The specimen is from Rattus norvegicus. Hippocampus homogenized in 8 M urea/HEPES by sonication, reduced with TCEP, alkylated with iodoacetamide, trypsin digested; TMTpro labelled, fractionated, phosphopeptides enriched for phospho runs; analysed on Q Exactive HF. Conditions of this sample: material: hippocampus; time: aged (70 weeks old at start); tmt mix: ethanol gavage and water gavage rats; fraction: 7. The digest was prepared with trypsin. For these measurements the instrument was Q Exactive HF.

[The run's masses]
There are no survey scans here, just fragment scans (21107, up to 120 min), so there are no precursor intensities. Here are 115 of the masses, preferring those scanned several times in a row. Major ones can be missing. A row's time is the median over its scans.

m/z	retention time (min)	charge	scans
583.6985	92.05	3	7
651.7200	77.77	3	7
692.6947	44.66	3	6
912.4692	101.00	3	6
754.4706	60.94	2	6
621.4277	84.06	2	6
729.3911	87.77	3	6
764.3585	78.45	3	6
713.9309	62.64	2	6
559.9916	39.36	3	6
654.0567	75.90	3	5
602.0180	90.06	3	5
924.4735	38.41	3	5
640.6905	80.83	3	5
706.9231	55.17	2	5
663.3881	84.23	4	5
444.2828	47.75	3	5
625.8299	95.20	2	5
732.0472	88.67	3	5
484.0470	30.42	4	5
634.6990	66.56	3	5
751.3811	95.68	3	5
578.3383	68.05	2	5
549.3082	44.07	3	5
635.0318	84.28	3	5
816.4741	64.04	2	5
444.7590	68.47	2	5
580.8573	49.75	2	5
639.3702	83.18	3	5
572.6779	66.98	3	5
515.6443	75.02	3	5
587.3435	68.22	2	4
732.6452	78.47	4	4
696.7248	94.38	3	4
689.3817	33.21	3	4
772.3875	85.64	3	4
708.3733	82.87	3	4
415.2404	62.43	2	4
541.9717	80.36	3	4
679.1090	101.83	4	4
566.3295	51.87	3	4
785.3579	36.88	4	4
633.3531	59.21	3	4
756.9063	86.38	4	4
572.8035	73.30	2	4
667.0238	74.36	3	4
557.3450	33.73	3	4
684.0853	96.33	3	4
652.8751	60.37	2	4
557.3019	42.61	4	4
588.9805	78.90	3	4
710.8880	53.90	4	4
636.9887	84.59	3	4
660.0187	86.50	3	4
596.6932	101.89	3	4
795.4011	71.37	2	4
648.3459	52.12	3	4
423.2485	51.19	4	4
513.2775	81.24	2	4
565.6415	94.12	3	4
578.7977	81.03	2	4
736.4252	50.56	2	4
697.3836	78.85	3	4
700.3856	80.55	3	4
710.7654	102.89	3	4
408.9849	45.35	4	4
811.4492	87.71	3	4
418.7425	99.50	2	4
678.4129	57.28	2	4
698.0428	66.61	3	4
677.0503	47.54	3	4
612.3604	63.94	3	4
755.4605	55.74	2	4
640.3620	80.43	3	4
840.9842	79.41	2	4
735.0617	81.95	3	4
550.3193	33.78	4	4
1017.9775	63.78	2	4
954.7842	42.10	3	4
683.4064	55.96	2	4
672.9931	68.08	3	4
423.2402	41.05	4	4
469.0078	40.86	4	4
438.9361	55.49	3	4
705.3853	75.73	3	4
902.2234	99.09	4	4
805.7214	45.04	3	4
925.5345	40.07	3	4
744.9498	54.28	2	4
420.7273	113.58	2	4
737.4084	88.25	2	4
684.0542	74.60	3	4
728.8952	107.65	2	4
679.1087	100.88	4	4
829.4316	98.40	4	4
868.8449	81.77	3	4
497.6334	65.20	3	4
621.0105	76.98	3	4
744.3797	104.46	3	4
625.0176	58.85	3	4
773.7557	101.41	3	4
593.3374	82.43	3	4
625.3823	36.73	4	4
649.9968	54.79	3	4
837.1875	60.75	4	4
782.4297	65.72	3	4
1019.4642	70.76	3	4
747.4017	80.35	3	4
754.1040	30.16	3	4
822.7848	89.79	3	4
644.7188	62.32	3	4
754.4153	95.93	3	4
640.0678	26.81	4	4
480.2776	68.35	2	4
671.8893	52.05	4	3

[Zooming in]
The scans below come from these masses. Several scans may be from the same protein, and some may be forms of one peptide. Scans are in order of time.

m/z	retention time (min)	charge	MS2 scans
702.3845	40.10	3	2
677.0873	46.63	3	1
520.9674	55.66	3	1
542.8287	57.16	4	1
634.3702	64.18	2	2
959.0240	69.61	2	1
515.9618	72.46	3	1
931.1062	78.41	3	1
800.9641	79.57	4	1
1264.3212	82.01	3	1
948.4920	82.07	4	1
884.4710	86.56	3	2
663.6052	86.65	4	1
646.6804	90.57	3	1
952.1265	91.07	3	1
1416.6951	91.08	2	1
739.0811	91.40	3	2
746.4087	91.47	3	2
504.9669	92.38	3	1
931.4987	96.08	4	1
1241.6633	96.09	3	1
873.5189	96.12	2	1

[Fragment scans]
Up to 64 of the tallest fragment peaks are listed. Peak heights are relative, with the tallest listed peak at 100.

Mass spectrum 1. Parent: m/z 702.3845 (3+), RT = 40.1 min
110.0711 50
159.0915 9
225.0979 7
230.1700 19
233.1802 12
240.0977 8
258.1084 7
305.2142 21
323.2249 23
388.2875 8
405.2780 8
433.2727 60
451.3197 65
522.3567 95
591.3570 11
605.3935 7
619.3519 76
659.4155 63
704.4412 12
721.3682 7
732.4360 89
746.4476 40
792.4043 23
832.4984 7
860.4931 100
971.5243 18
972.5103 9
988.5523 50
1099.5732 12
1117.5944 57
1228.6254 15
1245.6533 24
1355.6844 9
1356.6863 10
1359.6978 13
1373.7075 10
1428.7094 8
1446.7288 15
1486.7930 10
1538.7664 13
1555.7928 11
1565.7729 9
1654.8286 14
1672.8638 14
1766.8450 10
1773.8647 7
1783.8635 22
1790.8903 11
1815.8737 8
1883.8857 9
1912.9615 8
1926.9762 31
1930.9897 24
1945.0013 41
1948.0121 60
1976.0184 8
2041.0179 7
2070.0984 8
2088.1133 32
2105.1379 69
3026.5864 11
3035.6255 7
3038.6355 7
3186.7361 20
Candidates:
  (tmtpro)-QWLQQEQNSHAK(tmtpro) (prob. 99%)
Annotated peaks: imm(H) 110.0711, imm(W) 159.0915, int. SH 225.0979, int. QE-H2O 240.0977, int. QE 258.1084, intact tag 305.2142, a1 405.2780, b1 433.2727, y1 451.3197, y2 522.3567, a2 591.3570, b2 619.3519, y3 659.4155, a3 704.4412, b3 732.4360, y4 746.4476, b10++ 792.4043, a4 832.4984, b4 860.4931, b5-NH3 971.5243, b5 988.5523, b6 1117.5944, b7-NH3 1228.6254, b7 1245.6533, y9-NH3 1356.6863, b8 1359.6978, y9 1373.7075, b9-H2O 1428.7094, b9 1446.7288, y10 1486.7930, b10-H2O 1565.7729, b11 1654.8286, y11 1672.8638, p 2105.1379

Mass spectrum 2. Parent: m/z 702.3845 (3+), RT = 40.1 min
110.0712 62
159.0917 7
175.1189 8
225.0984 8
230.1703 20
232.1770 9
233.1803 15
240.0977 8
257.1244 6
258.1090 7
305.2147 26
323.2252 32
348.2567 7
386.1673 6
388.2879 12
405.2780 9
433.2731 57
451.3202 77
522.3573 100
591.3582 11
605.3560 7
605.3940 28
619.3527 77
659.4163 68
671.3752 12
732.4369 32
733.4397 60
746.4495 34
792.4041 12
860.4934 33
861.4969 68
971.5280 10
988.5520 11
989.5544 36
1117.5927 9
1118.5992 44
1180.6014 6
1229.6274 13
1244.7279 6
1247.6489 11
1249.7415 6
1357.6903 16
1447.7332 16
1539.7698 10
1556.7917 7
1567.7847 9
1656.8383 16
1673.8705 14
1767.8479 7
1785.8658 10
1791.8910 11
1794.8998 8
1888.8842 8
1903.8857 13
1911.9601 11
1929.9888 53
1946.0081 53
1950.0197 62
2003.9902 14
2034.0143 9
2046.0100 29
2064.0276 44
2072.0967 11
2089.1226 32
Same precursor as scan 1 and at about the same time. The peaks in common include that scan's b4, b5, b6, b10++, y1, y2, y3 and y4.
Candidates:
  (tmtpro)-QWLQQEQNSHAK(tmtpro) (prob. 99%)
Annotated peaks: imm(H) 110.0712, imm(W) 159.0917, intact tag 305.2147, int. QQE 386.1673, a1 405.2780, b1 433.2731, y1 451.3202, y2 522.3573, a2 591.3582, b2 619.3527, y3 659.4163, b3 732.4369, y4 746.4495, b10++ 792.4041, b4 860.4934, b5-NH3 971.5280, b5 988.5520, b6 1117.5927

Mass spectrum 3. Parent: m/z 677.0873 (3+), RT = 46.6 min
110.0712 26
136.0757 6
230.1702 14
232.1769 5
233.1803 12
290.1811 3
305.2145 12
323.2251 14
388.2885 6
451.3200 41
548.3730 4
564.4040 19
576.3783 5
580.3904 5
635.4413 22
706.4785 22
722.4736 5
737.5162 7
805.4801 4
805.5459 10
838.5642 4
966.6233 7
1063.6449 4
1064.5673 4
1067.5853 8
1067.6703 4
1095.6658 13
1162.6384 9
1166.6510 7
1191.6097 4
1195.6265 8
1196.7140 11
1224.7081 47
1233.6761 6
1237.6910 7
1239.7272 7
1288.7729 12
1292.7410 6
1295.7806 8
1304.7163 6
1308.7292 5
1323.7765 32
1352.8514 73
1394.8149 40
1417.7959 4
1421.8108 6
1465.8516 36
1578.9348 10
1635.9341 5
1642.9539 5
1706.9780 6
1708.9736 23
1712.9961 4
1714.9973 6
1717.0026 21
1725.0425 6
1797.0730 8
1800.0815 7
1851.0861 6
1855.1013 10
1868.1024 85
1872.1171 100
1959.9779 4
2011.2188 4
Candidates:
  (tmtpro)-K(tmtpro)TQEEVAALK(tmtpro) (prob. 99%)
Annotated peaks: intact tag 305.2145, y1 451.3200, y2 564.4040, y3 635.4413, y4 706.4785, b1 737.5162, y5 805.5459, b2 838.5642, b3 966.6233, a4 1067.6703, b4 1095.6658, a5 1196.7140, b5 1224.7081, y9 1292.7410, a6 1295.7806, b6 1323.7765, b7 1394.8149, b8 1465.8516, b9 1578.9348

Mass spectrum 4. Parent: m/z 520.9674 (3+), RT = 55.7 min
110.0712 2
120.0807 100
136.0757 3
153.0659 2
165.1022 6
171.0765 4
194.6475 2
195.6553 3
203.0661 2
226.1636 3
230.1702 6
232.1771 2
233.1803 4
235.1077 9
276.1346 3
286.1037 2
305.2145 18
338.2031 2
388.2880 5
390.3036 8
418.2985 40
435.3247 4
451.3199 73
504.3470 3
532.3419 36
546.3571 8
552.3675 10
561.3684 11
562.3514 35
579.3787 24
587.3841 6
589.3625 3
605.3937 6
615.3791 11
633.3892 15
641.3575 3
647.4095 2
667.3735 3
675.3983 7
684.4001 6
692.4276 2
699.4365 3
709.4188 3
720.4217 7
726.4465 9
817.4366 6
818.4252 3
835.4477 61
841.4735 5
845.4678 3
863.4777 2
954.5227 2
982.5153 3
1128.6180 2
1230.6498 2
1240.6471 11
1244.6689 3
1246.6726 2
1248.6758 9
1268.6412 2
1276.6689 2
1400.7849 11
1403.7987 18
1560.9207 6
Candidates:
  (tmtpro)-LNTSDFQK(tmtpro) (prob. 99%)
Annotated peaks: imm(F) 120.0807, int. SD 203.0661, y1++ 226.1636, int. FQ 276.1346, intact tag 305.2145, a1 390.3036, b1 418.2985, y1 451.3199, a2 504.3470, b2 532.3419, y2-H2O 561.3684, y2-NH3 562.3514, y2 579.3787, a3 605.3937, b3-H2O 615.3791, b3 633.3892, a4 692.4276, y3-NH3 709.4188, b4 720.4217, y3 726.4465, b5-H2O 817.4366, b5-NH3 818.4252, b5 835.4477, y4 841.4735, a6 954.5227, b6 982.5153

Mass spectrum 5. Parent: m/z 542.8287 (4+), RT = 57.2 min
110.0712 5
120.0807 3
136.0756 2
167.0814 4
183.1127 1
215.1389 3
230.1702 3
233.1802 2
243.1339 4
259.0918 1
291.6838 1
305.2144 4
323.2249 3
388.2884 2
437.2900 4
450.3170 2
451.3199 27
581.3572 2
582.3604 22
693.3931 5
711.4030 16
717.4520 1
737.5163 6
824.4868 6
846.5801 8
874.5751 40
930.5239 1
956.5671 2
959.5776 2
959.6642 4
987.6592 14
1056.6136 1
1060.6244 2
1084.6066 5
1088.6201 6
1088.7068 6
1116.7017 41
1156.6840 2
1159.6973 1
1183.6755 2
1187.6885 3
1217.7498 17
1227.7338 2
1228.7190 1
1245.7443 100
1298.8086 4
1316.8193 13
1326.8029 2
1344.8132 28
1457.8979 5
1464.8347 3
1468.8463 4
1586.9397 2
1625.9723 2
Candidates:
  (tmtpro)-K(tmtpro)HLEEVLEMK(tmtpro) (prob. 99%)
Annotated peaks: imm(H) 110.0712, int. LE-CO 215.1389, int. LE 243.1339, int. EE 259.0918, y2++ 291.6838, intact tag 305.2144, y1 451.3199, y2 582.3604, y3-H2O 693.3931, y3 711.4030, b1 737.5163, y4 824.4868, a2 846.5801, b2 874.5751, a3 959.6642, b3 987.6592, a4 1088.7068, b4 1116.7017, a5 1217.7498, b5-H2O 1227.7338, b5-NH3 1228.7190, b5 1245.7443, a6 1316.8193, b6-H2O 1326.8029, b6 1344.8132, b7 1457.8979, b8 1586.9397

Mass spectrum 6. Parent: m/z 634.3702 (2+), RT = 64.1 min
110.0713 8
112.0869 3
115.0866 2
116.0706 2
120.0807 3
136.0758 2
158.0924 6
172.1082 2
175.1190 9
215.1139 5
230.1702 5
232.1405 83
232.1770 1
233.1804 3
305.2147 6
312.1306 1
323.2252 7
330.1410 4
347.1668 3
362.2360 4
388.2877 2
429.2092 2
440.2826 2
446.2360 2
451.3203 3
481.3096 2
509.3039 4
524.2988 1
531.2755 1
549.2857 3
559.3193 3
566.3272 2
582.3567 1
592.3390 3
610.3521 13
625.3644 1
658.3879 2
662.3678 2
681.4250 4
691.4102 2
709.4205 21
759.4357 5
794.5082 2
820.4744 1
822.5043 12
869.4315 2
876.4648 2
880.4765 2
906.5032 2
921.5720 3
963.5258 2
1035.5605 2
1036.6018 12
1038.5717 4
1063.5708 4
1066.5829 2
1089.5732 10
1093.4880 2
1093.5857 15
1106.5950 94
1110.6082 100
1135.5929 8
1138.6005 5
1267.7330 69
Candidates:
  (tmtpro)-GFTVIVDGR (prob. 99%)
Annotated peaks: imm(R-NH3) 112.0869, imm(F) 120.0807, y1-NH3 158.0924, y1 175.1190, y2-NH3 215.1139, y2 232.1405, intact tag 305.2147, y3-NH3 330.1410, y3 347.1668, b1 362.2360, y4-NH3 429.2092, y4 446.2360, a2 481.3096, b2 509.3039, y5 559.3193, a3 582.3567, b3-H2O 592.3390, b3 610.3521, p-H2O++ 625.3644, y6 658.3879, a4 681.4250, b4-H2O 691.4102, b4 709.4205, y7 759.4357, a5 794.5082, b5 822.5043, y8 906.5032, b6 921.5720, b7 1036.6018, p 1267.7330

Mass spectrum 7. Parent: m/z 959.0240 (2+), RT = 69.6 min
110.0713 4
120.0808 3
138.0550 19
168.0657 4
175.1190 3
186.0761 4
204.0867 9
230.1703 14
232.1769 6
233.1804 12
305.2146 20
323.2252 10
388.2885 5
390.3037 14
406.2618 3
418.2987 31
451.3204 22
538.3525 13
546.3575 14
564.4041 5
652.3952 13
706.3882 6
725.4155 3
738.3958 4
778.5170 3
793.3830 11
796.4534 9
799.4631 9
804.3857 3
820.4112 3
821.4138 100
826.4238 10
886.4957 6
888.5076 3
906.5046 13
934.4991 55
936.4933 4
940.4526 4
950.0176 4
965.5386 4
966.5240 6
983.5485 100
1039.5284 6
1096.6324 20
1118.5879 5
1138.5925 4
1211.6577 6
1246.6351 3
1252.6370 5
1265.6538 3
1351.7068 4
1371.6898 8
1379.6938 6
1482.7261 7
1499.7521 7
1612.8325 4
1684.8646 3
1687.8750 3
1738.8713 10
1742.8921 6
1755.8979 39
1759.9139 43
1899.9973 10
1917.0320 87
Candidates:
  (tmtpro)-IQC(cam)DIPSFNSK(tmtpro) (prob. 99%)
Annotated peaks: imm(F) 120.0808, intact tag 305.2146, a1 390.3037, b1 418.2987, y1 451.3204, y2 538.3525, b2 546.3575, y3 652.3952, b3 706.3882, y4 799.4631, b4-NH3 804.3857, b4 821.4138, y5 886.4957, a5 906.5046, b5 934.4991, p-H2O++ 950.0176, y6-H2O 965.5386, y6-NH3 966.5240, y6 983.5485, y7 1096.6324, b7 1118.5879, y8 1211.6577, b8 1265.6538, a9 1351.7068, y9 1371.6898, b9 1379.6938, y10-NH3 1482.7261, y10 1499.7521, p 1917.0320

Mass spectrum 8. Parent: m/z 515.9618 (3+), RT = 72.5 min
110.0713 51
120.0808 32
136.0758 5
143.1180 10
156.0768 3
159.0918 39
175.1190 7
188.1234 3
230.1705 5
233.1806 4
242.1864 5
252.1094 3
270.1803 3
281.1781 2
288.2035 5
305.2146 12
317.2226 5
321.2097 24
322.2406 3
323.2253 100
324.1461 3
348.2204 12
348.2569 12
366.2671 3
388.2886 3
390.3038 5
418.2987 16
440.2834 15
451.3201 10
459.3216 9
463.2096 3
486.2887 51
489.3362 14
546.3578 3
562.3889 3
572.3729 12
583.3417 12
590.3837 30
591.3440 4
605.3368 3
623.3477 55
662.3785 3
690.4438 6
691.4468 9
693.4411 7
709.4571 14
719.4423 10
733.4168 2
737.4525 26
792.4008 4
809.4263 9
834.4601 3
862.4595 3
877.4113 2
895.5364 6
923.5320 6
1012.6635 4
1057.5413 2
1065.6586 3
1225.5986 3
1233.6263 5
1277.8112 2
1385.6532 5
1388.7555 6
Candidates: not identified

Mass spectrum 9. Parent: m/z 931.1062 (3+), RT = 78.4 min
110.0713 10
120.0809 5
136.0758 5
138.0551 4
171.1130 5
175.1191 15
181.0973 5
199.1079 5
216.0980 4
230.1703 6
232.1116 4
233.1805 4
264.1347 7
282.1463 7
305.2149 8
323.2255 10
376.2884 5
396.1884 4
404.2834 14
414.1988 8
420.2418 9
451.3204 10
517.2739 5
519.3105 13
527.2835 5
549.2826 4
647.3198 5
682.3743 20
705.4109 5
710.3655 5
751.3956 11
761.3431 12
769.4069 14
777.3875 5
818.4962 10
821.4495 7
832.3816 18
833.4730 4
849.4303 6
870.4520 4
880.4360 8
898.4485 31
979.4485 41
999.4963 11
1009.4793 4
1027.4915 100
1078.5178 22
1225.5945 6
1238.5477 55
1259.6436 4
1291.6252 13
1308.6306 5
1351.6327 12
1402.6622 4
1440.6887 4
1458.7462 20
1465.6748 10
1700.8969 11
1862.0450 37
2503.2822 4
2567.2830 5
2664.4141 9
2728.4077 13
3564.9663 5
Candidates:
  (tmtpro)-DVYSEEPTTNIC(cam)VFADEQVDR (prob. 99%)
Annotated peaks: imm(F) 120.0809, imm(Y) 136.0758, int. PT-CO 171.1130, y1 175.1191, int. PT-H2O 181.0973, int. PT 199.1079, int. TN 216.0980, intact tag 305.2149, int. PTTN 414.1988, b1 420.2418, y4 517.2739, b2 519.3105, int. PTTNI 527.2835, b3 682.3743, b4-H2O 751.3956, y6 761.3431, b4 769.4069, y7 832.3816, a5 870.4520, b5-H2O 880.4360, b5 898.4485, y8 979.4485, a6 999.4963, b6-H2O 1009.4793, b6 1027.4915, y9 1078.5178, b8 1225.5945, y10 1238.5477, b9-H2O 1308.6306, y11 1351.6327, b10 1440.6887, y12 1465.6748

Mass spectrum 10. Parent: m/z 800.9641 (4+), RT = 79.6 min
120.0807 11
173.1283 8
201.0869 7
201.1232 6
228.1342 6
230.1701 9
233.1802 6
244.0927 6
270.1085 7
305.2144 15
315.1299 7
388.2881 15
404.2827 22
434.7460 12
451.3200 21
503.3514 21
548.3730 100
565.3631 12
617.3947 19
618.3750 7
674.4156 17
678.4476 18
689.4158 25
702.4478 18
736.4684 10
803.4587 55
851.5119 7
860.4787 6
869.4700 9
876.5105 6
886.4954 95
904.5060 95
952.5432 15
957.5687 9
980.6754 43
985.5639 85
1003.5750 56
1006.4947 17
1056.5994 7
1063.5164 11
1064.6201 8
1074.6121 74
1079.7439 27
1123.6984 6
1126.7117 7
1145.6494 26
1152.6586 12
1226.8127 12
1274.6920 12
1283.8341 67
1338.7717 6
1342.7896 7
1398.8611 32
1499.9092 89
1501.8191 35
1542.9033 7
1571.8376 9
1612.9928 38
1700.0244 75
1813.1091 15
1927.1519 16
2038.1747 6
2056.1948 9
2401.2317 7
Candidates:
  (tmtpro)-VVNGETVAAENLSITN(deam)GFVK(tmtpro)PK(tmtpro) (prob. 99%)
Annotated peaks: imm(F) 120.0807, int. TV-CO 173.1283, int. AE 201.0869, int. TV 201.1232, int. NL 228.1342, int. EN 244.0927, intact tag 305.2144, int. AEN 315.1299, b1 404.2827, y1 451.3200, b2 503.3514, y2 548.3730, b3 617.3947, b4 674.4156, int. GFVK(tmtpro) 736.4684, b5 803.4587, a6 876.5105, b6-H2O 886.4954, b6 904.5060, y3 980.6754, b7-H2O 985.5639, b7 1003.5750, b8-H2O 1056.5994, b8 1074.6121, y4 1079.7439, b9 1145.6494, y5 1226.8127, b10 1274.6920, y6 1283.8341, y7 1398.8611, y8 1499.9092, b12 1501.8191, b13-NH3 1571.8376, y9 1612.9928, y10 1700.0244, y11 1813.1091, y12 1927.1519, y13-H2O 2038.1747, y13 2056.1948

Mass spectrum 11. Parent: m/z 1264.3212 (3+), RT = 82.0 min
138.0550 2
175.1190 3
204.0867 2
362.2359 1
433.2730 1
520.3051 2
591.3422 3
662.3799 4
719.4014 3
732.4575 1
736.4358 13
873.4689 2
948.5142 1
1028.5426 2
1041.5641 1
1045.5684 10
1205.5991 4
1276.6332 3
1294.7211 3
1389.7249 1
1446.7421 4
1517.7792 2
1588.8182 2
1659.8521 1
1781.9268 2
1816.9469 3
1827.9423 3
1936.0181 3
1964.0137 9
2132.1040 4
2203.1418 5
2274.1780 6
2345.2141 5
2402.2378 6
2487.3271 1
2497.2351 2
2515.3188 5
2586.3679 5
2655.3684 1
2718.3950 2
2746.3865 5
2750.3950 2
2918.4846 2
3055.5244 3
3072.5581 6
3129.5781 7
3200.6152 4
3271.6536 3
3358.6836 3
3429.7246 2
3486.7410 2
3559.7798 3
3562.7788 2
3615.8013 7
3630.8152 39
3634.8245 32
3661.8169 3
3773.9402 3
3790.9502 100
Candidates:
  (tmtpro)-GASAAGPGPAPRPPPC(cam)AFPAAAAGLAC(cam)PPDYSLVVR (prob. 99%)
Annotated peaks: y1 175.1190, b1 362.2359, b2 433.2730, b3 520.3051, b4 591.3422, b5 662.3799, b6 719.4014, y6 736.4358, b8 873.4689, y8 948.5142, y9-NH3 1028.5426, b10 1041.5641, y9 1045.5684, y10 1205.5991, y11 1276.6332, b12 1294.7211, y12 1389.7249, y13 1446.7421, y14 1517.7792, y15 1588.8182, y16 1659.8521, b17 1816.9469, y18 1827.9423, a18 1936.0181, b18 1964.0137, b20 2132.1040, b21 2203.1418, b22 2274.1780, b23 2345.2141, b24 2402.2378, a25 2487.3271, y24 2497.2351, b25 2515.3188, b26 2586.3679, a27 2718.3950, b27 2746.3865, y26 2750.3950, y28 2918.4846, b30 3055.5244, y30 3072.5581, y31 3129.5781, y32 3200.6152, y33 3271.6536, y34 3358.6836, y35 3429.7246, p 3790.9502

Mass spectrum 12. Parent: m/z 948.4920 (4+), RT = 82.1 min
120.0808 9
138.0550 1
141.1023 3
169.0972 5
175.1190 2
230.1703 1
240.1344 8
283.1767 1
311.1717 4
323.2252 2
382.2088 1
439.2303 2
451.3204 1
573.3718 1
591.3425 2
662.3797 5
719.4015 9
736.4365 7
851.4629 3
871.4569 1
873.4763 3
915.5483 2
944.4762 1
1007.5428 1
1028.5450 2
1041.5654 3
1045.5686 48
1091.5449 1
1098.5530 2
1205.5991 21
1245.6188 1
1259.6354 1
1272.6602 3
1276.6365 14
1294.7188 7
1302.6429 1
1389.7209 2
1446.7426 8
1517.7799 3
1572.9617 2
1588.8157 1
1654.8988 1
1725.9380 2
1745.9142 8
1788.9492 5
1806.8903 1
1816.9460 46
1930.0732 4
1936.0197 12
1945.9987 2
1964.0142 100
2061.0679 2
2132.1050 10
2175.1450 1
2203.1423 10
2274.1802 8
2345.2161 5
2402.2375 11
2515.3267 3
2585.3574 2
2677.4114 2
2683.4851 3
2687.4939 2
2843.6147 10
Same neutral mass as scan 11, in a different charge state and at about the same time. The peaks in common include scan 11's y6, y9, y10, y11, y12, y13, y14 and y15.
Candidates:
  (tmtpro)-GASAAGPGPAPRPPPC(cam)AFPAAAAGLAC(cam)PPDYSLVVR (prob. 99%)
Annotated peaks: imm(F) 120.0808, int. PA-CO 141.1023, int. PA 169.0972, y1 175.1190, int. PAA 240.1344, int. PAAA 311.1717, int. PAAAA 382.2088, int. PAAAAG 439.2303, y5 573.3718, b4 591.3425, b5 662.3797, b6 719.4015, y6 736.4365, y7 851.4629, b8 873.4763, y9-NH3 1028.5450, b10 1041.5654, y9 1045.5686, y10 1205.5991, y11 1276.6365, b12 1294.7188, y12 1389.7209, y13 1446.7426, y14 1517.7799, y15 1588.8157, b16 1745.9142, a17 1788.9492, b17 1816.9460, a18 1936.0197, b18-H2O 1945.9987, b18 1964.0142, b19 2061.0679, b20 2132.1050, a21 2175.1450, b21 2203.1423, b22 2274.1802, b23 2345.2161, b24 2402.2375, b25 2515.3267

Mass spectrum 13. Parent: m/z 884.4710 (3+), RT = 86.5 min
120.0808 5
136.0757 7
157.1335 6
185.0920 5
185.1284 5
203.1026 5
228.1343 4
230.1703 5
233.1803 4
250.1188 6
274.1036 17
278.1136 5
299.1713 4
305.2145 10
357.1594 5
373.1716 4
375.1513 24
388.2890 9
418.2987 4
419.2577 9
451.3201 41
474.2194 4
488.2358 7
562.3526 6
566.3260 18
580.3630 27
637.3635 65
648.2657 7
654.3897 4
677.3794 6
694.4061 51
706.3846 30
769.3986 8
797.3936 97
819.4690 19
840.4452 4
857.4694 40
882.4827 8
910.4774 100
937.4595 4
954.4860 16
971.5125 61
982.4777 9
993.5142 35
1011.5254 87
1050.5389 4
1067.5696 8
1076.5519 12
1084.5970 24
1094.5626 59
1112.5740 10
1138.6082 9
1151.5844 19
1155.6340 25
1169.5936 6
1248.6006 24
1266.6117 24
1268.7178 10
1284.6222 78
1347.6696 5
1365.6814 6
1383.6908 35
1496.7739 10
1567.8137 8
Candidates:
  (tmtpro)-NFAC(cam)LTTGDVIAINYNEK(tmtpro) (prob. 99%)
Annotated peaks: imm(F) 120.0808, imm(Y) 136.0757, int. IA-CO 157.1335, int. TT-H2O 185.0920, int. IA 185.1284, int. TT 203.1026, int. IN 228.1343, int. NY-CO 250.1188, int. TGD 274.1036, int. NY 278.1136, int. AIN 299.1713, intact tag 305.2145, int. TGDV 373.1716, int. TTGD 375.1513, b1 419.2577, y1 451.3201, y2-H2O 562.3526, b2 566.3260, y2 580.3630, b3 637.3635, y3-NH3 677.3794, y3 694.4061, a4 769.3986, b4 797.3936, y4-NH3 840.4452, y4 857.4694, a5 882.4827, b5 910.4774, y5-NH3 954.4860, y5 971.5125, b6-H2O 993.5142, b6 1011.5254, y6-NH3 1067.5696, y6 1084.5970, b7-H2O 1094.5626, b7 1112.5740, y7-NH3 1138.6082, b8-H2O 1151.5844, y7 1155.6340, b8 1169.5936, b9-H2O 1266.6117, y8 1268.7178, b9 1284.6222, b10-H2O 1365.6814, b10 1383.6908, b11 1496.7739, b12 1567.8137

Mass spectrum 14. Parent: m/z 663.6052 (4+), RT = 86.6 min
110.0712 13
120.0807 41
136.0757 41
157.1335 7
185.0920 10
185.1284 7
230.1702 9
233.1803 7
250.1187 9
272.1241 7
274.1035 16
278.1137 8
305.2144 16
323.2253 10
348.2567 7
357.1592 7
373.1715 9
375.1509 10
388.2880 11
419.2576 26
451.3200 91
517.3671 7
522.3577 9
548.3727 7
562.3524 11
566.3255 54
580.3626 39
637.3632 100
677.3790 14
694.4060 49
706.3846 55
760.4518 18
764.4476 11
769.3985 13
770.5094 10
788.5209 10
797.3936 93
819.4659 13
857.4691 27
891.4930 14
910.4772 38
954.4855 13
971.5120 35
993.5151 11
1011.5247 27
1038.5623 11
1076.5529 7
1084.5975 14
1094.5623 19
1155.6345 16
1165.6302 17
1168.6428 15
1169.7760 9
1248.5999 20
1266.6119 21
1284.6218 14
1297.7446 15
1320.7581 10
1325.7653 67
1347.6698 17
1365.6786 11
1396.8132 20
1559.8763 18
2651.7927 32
Same neutral mass as scan 13, at another charge and at about the same time. The peaks in common include scan 13's b9, y1, y2, y3, y4, y5, y6 and y7.
Candidates:
  (tmtpro)-NFAC(cam)LTTGDVIAINYNEK(tmtpro) (prob. 99%)
Annotated peaks: imm(F) 120.0807, imm(Y) 136.0757, int. IA-CO 157.1335, int. IA 185.1284, int. NY-CO 250.1187, int. GDV 272.1241, int. TGD 274.1035, int. NY 278.1137, intact tag 305.2144, int. TGDV 373.1715, int. TTGD 375.1509, b1 419.2576, y1 451.3200, y2-H2O 562.3524, b2 566.3255, y2 580.3626, b3 637.3632, y3-NH3 677.3790, y3 694.4060, a4 769.3985, b4 797.3936, y4 857.4691, b5 910.4772, y5-NH3 954.4855, y5 971.5120, b6-H2O 993.5151, b6 1011.5247, y6 1084.5975, b7-H2O 1094.5623, y7 1155.6345, b9-H2O 1266.6119, b9 1284.6218, b10-H2O 1365.6786

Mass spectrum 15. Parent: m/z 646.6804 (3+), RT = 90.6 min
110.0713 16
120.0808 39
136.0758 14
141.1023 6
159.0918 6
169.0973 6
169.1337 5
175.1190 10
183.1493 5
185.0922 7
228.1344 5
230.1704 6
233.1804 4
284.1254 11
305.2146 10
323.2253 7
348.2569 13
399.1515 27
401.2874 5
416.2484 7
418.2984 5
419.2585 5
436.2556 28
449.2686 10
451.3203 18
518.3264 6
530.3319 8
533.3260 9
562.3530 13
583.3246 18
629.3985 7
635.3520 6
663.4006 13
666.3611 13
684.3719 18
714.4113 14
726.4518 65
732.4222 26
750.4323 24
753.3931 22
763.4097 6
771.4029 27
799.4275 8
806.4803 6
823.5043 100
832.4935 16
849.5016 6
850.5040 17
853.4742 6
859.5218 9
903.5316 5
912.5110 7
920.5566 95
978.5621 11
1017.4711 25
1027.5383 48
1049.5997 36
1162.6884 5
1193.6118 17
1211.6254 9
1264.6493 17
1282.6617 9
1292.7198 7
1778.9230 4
Candidates:
  (tmtpro)-MFTSMDPPPVELIR selected as M+1 (prob. 99%)
Annotated peaks: imm(F) 120.0808, y1 175.1190, intact tag 305.2146, y3 401.2874, b1 436.2556, y4 530.3319, b2 583.3246, y5 629.3985, b3-H2O 666.3611, b3 684.3719, y6 726.4518, b4-H2O 753.3931, b4 771.4029, y7-NH3 806.4803, y7 823.5043, y8-NH3 903.5316, y8 920.5566, b6 1017.4711

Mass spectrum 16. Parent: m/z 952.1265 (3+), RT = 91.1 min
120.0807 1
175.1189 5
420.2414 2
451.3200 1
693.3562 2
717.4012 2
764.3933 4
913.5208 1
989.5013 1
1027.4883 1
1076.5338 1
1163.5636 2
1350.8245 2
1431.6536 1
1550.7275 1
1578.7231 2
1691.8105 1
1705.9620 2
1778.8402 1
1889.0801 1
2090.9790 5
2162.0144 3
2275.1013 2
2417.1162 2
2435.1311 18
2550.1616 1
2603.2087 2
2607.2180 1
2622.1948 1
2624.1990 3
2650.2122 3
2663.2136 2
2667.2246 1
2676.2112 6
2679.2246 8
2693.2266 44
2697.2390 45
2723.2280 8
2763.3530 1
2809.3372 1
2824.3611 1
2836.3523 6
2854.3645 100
Candidates: unidentified

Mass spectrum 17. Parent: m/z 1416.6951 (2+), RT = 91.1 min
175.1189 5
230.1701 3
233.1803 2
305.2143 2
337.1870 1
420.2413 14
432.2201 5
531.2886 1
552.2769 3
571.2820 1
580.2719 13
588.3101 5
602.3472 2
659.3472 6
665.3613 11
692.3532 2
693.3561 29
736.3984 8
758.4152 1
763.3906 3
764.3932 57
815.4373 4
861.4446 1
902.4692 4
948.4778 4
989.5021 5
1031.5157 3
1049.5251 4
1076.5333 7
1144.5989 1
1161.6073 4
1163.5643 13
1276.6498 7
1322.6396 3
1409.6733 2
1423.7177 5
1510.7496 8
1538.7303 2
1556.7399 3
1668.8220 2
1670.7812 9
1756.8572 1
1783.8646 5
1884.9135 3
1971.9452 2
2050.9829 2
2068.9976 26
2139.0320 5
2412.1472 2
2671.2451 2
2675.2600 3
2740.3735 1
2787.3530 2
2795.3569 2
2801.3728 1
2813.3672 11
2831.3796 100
Candidates:
  (tmtpro)-DC(cam)LAPSTLC(cam)SFLSSSSGVAGVGAER (prob. 99%)
Annotated peaks: y1 175.1189, intact tag 305.2143, b1 420.2413, y4 432.2201, y5 531.2886, a2 552.2769, y6-NH3 571.2820, b2 580.2719, y6 588.3101, y7 659.3472, a3 665.3613, b3 693.3561, a4 736.3984, y8 758.4152, b4 764.3932, y9 815.4373, b5 861.4446, y10 902.4692, b6 948.4778, y11 989.5021, b7-H2O 1031.5157, b7 1049.5251, y12 1076.5333, b8-H2O 1144.5989, y13 1163.5643, y14 1276.6498, b9 1322.6396, b10 1409.6733, y15 1423.7177, y16 1510.7496, b11-H2O 1538.7303, b11 1556.7399, y17 1670.7812, b13 1756.8572, y18 1783.8646, y19 1884.9135, y20 1971.9452, y21-H2O 2050.9829, y21 2068.9976

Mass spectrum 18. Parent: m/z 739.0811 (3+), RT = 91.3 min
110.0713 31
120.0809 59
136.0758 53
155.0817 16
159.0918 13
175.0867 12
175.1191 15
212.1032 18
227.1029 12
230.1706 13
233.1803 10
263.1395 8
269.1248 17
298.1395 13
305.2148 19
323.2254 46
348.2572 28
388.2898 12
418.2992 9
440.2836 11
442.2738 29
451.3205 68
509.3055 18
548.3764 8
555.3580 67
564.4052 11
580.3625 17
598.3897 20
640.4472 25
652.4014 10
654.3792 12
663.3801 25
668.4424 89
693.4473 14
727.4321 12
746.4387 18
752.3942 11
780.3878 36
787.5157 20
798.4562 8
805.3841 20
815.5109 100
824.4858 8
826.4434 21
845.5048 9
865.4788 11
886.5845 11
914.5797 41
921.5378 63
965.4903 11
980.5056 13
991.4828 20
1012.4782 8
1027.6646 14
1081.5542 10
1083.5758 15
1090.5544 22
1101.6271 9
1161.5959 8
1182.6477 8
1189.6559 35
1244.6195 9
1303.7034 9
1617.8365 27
Candidates:
  (tmtpro)-QMTDPNVALTFLEK(tmtpro) (prob. 99%)
Annotated peaks: imm(F) 120.0809, intact tag 305.2148, y1 451.3205, y2 580.3625, y3 693.4473, a4 752.3942, b4 780.3878, b6 991.4828, b7 1090.5544, b8 1161.5959

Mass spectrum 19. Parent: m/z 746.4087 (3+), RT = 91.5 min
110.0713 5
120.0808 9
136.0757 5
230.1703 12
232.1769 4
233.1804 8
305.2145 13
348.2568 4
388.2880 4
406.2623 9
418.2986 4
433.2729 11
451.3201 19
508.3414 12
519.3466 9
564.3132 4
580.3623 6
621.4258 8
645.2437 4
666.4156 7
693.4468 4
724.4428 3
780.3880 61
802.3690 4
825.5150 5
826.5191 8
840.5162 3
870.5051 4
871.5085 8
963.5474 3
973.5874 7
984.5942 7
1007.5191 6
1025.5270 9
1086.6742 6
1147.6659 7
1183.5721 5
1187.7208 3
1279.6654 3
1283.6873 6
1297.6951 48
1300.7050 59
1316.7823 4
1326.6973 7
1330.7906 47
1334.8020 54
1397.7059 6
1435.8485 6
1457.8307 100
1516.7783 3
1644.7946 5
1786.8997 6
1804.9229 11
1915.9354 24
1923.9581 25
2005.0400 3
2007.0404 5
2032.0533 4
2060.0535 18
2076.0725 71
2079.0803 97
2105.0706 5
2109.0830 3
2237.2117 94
Candidates:
  (tmtpro)-QMTDPNVALTFLEK(tmtpro) + a sodium ion in place of a proton (+21.982 Da) (site open) (prob. 40%)
  anything else (prob. 60%)
Annotated peaks: imm(F) 120.0808, intact tag 305.2145, b1 433.2729, y1 451.3201, b2 564.3132, y2 580.3623, y3 693.4468, b4 802.3690, y4 840.5162, b8 1183.5721, b10 1397.7059, y10 1435.8485, b13 1786.8997, p 2237.2117

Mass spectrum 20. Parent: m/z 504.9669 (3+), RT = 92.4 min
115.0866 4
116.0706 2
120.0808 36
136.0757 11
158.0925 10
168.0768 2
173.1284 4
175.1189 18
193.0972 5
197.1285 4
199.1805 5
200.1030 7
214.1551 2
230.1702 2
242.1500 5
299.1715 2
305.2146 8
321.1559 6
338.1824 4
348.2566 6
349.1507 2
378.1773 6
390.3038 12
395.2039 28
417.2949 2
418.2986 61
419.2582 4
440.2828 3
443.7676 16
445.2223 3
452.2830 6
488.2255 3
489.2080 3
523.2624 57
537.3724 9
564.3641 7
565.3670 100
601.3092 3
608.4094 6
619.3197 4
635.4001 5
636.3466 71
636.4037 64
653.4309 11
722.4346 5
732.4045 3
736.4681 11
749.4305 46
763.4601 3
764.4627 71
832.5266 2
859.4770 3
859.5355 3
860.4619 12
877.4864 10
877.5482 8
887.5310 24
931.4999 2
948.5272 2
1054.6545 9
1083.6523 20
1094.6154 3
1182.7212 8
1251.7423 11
Candidates:
  (tmtpro)-LFAQLLQGYR (prob. 99%)
Annotated peaks: imm(F) 120.0808, imm(Y) 136.0757, y1-NH3 158.0925, y1 175.1189, int. AQ 200.1030, int. QL-CO 214.1551, int. QL 242.1500, int. LQG 299.1715, intact tag 305.2146, y2-NH3 321.1559, y2 338.1824, int. QGY 349.1507, y3-NH3 378.1773, a1 390.3038, y3 395.2039, b1 418.2986, y4 523.2624, a2 537.3724, b2 565.3670, a3 608.4094, y5-NH3 619.3197, y5 636.3466, b3 636.4037, y6-NH3 732.4045, a4 736.4681, y6 749.4305, b4 764.4627, b5-H2O 859.5355, y7-NH3 860.4619, y7 877.4864, b5 877.5482, y8-NH3 931.4999, y8 948.5272

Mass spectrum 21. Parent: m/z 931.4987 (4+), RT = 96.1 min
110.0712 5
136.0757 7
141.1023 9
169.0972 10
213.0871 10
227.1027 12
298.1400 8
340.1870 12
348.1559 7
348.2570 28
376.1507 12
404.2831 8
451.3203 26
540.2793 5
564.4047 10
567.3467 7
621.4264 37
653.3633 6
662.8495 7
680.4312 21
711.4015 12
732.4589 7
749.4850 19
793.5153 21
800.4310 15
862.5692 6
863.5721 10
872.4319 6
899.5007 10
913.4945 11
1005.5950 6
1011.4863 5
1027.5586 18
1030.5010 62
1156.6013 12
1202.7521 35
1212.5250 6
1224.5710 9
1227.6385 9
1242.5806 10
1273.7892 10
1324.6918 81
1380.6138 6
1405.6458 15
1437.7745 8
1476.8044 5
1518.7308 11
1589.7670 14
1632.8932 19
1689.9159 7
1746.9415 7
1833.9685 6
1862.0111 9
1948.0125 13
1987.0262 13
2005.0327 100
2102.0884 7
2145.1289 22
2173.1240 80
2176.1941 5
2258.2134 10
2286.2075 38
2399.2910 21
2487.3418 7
Candidates:
  (tmtpro)-VYLLPDGREEGVGGSGGGPALLPAEGAVFLTTYR (prob. 99%)
Annotated peaks: imm(Y) 136.0757, int. PA-CO 141.1023, int. PA 169.0972, int. PD 213.0871, int. PAE 298.1400, b1 404.2831, y4 540.2793, b2 567.3467, y5 653.3633, y12++ 662.8495, b3 680.4312, b4 793.5153, y6 800.4310, y7 899.5007, b6 1005.5950, y9 1027.5586, y10 1156.6013, y11 1227.6385, y12 1324.6918, y13 1437.7745, b10 1476.8044, b12 1632.8932, b13 1689.9159, b14 1746.9415, b15 1833.9685, b17 1948.0125, b18-H2O 1987.0262, b18 2005.0327, b19 2102.0884, a20 2145.1289, b20 2173.1240, a21 2258.2134, b21 2286.2075, b22 2399.2910
Probable second peptide in the scan: (tmtpro)-ASTFC(cam)GTPDYIAPEILQGLK(tmtpro) (3+, m/z 930.51): y1 451.3203, y2 564.4047, y3 621.4264, b4 711.4015, y4 749.4850, y5 862.5692

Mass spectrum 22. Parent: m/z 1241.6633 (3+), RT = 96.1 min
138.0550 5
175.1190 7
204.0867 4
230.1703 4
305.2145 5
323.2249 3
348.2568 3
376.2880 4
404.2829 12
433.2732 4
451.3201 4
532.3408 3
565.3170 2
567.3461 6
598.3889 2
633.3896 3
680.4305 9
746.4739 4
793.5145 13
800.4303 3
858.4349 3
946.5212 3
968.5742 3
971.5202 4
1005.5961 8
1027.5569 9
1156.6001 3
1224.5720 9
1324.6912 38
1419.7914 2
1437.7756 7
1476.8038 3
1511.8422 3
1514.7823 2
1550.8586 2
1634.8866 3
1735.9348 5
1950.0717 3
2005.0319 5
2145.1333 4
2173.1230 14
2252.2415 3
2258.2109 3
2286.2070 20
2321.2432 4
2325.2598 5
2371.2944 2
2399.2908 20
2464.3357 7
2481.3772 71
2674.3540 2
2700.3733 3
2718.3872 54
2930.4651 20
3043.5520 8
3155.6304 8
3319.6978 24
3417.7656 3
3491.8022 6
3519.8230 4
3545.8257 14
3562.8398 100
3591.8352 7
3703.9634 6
The same neutral mass as scan 21, at another charge and at about the same time. Shared peaks include that scan's b20, b21, b22, y6, y9, y10, y12 and y13.
Candidates:
  (tmtpro)-VYLLPDGREEGVGGSGGGPALLPAEGAVFLTTYR (prob. 90%)
Annotated peaks: y1 175.1190, intact tag 305.2145, a1 376.2880, b1 404.2829, b2 567.3461, b3 680.4305, b4 793.5145, y6 800.4303, b6 1005.5961, y9 1027.5569, y10 1156.6001, y12 1324.6912, y13 1437.7756, b10 1476.8038, y14 1550.8586, b18 2005.0319, a20 2145.1333, b20 2173.1230, a21 2258.2109, b21 2286.2070, a22 2371.2944, b22 2399.2908, y28-H2O 2700.3733, y28 2718.3872, y30 2930.4651, y31 3043.5520, y33 3319.6978

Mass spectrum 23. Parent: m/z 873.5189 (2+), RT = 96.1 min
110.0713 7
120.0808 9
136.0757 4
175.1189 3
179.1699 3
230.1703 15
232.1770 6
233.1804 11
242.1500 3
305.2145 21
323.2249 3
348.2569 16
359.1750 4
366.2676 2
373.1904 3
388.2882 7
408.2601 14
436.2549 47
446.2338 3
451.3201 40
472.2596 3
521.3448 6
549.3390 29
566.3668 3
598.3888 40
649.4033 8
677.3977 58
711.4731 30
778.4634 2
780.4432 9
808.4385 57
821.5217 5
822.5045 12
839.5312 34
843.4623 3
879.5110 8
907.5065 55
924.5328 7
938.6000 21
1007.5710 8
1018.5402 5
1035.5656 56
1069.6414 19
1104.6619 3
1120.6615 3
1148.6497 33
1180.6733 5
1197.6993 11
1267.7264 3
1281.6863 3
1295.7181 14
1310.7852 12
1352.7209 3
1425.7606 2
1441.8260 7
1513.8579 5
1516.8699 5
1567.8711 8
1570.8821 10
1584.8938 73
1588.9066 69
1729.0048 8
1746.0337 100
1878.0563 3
Candidates:
  (tmtpro)-MLQMVQLFK(tmtpro) (prob. 99%)
Annotated peaks: imm(F) 120.0808, int. LQ 242.1500, intact tag 305.2145, int. QMV 359.1750, int. LQM 373.1904, a1 408.2601, b1 436.2549, y1 451.3201, int. LQMV 472.2596, a2 521.3448, b2 549.3390, y2 598.3888, a3 649.4033, b3 677.3977, y3 711.4731, a4 780.4432, b4 808.4385, y4-H2O 821.5217, y4-NH3 822.5045, y4 839.5312, a5 879.5110, b5 907.5065, y5 938.6000, a6 1007.5710, b6-NH3 1018.5402, b6 1035.5656, y6 1069.6414, a7 1120.6615, b7 1148.6497, y7-NH3 1180.6733, y7 1197.6993, a8 1267.7264, b8 1295.7181, y8 1310.7852, p 1746.0337

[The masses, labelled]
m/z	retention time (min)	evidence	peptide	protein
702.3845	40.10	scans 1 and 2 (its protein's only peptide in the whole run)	(tmtpro)-QWLQQEQNSHAK(tmtpro)	Hexd (rests on one peptide)
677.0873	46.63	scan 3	(tmtpro)-K(tmtpro)TQEEVAALK(tmtpro)	Erc1
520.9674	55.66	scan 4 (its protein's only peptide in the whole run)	(tmtpro)-LNTSDFQK(tmtpro)	AKT1 substrate 1 (Proline-rich) (Predicted), isoform CRA_e (A6JAT0) (rests on one peptide)
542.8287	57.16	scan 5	(tmtpro)-K(tmtpro)HLEEVLEMK(tmtpro)	Erc1
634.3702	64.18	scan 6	(tmtpro)-GFTVIVDGR	Sestd1
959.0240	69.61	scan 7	(tmtpro)-IQC(cam)DIPSFNSK(tmtpro)	Itgam
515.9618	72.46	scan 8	unknown	-
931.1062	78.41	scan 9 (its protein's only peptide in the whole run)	(tmtpro)-DVYSEEPTTNIC(cam)VFADEQVDR	L3hypdh (rests on one peptide)
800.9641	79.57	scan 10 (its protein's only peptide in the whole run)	(tmtpro)-VVNGETVAAENLSITN(deam)GFVK(tmtpro)PK(tmtpro)	Castor2 (rests on one peptide)
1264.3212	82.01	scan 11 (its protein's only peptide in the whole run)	(tmtpro)-GASAAGPGPAPRPPPC(cam)AFPAAAAGLAC(cam)PPDYSLVVR	Gjc2 (rests on one peptide)
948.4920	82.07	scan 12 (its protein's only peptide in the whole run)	(tmtpro)-GASAAGPGPAPRPPPC(cam)AFPAAAAGLAC(cam)PPDYSLVVR	Gjc2 (rests on one peptide)
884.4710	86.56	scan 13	(tmtpro)-NFAC(cam)LTTGDVIAINYNEK(tmtpro)	Ufd1
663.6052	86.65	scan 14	(tmtpro)-NFAC(cam)LTTGDVIAINYNEK(tmtpro)	Ufd1
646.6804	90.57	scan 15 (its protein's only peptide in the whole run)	(tmtpro)-MFTSMDPPPVELIR selected as M+1	Nelfcd (rests on one peptide)
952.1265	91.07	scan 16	unknown	-
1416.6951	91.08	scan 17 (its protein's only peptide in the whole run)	(tmtpro)-DC(cam)LAPSTLC(cam)SFLSSSSGVAGVGAER	Camk1d (rests on one peptide)
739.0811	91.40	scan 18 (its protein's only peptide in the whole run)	(tmtpro)-QMTDPNVALTFLEK(tmtpro)	Psmd13 (rests on one peptide)
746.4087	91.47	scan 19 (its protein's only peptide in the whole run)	(tmtpro)-QMTDPNVALTFLEK(tmtpro) with a sodium ion in place of a proton (+21.982 Da); the site is not settled (only a guess)	Psmd13, if the peptide is right (rests on one peptide)
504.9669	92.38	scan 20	(tmtpro)-LFAQLLQGYR	Sbf1
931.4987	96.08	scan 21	(tmtpro)-VYLLPDGREEGVGGSGGGPALLPAEGAVFLTTYR	Sbf1
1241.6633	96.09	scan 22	(tmtpro)-VYLLPDGREEGVGGSGGGPALLPAEGAVFLTTYR	Sbf1
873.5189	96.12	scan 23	(tmtpro)-MLQMVQLFK(tmtpro)	Sestd1

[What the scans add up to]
- Scans 3 and 5: 2 peptides of ELKS/Rab6-interacting/CAST family member 1 (Erc1, Q811U3). These scans cover residues 850-859 and 885-894 of its 948 residues.
- Scans 6 and 23: 2 peptides of SEC14 domain and spectrin repeat-containing protein 1 (Sestd1, B5DFL9). These scans cover residues 62-70 and 493-501 of its 696 residues.
- Scans 20, 21 and 22: 2 peptides of SET binding factor 1 (Sbf1, M0RAP5). These scans cover residues 374-383 and 902-935 of its 1893 residues.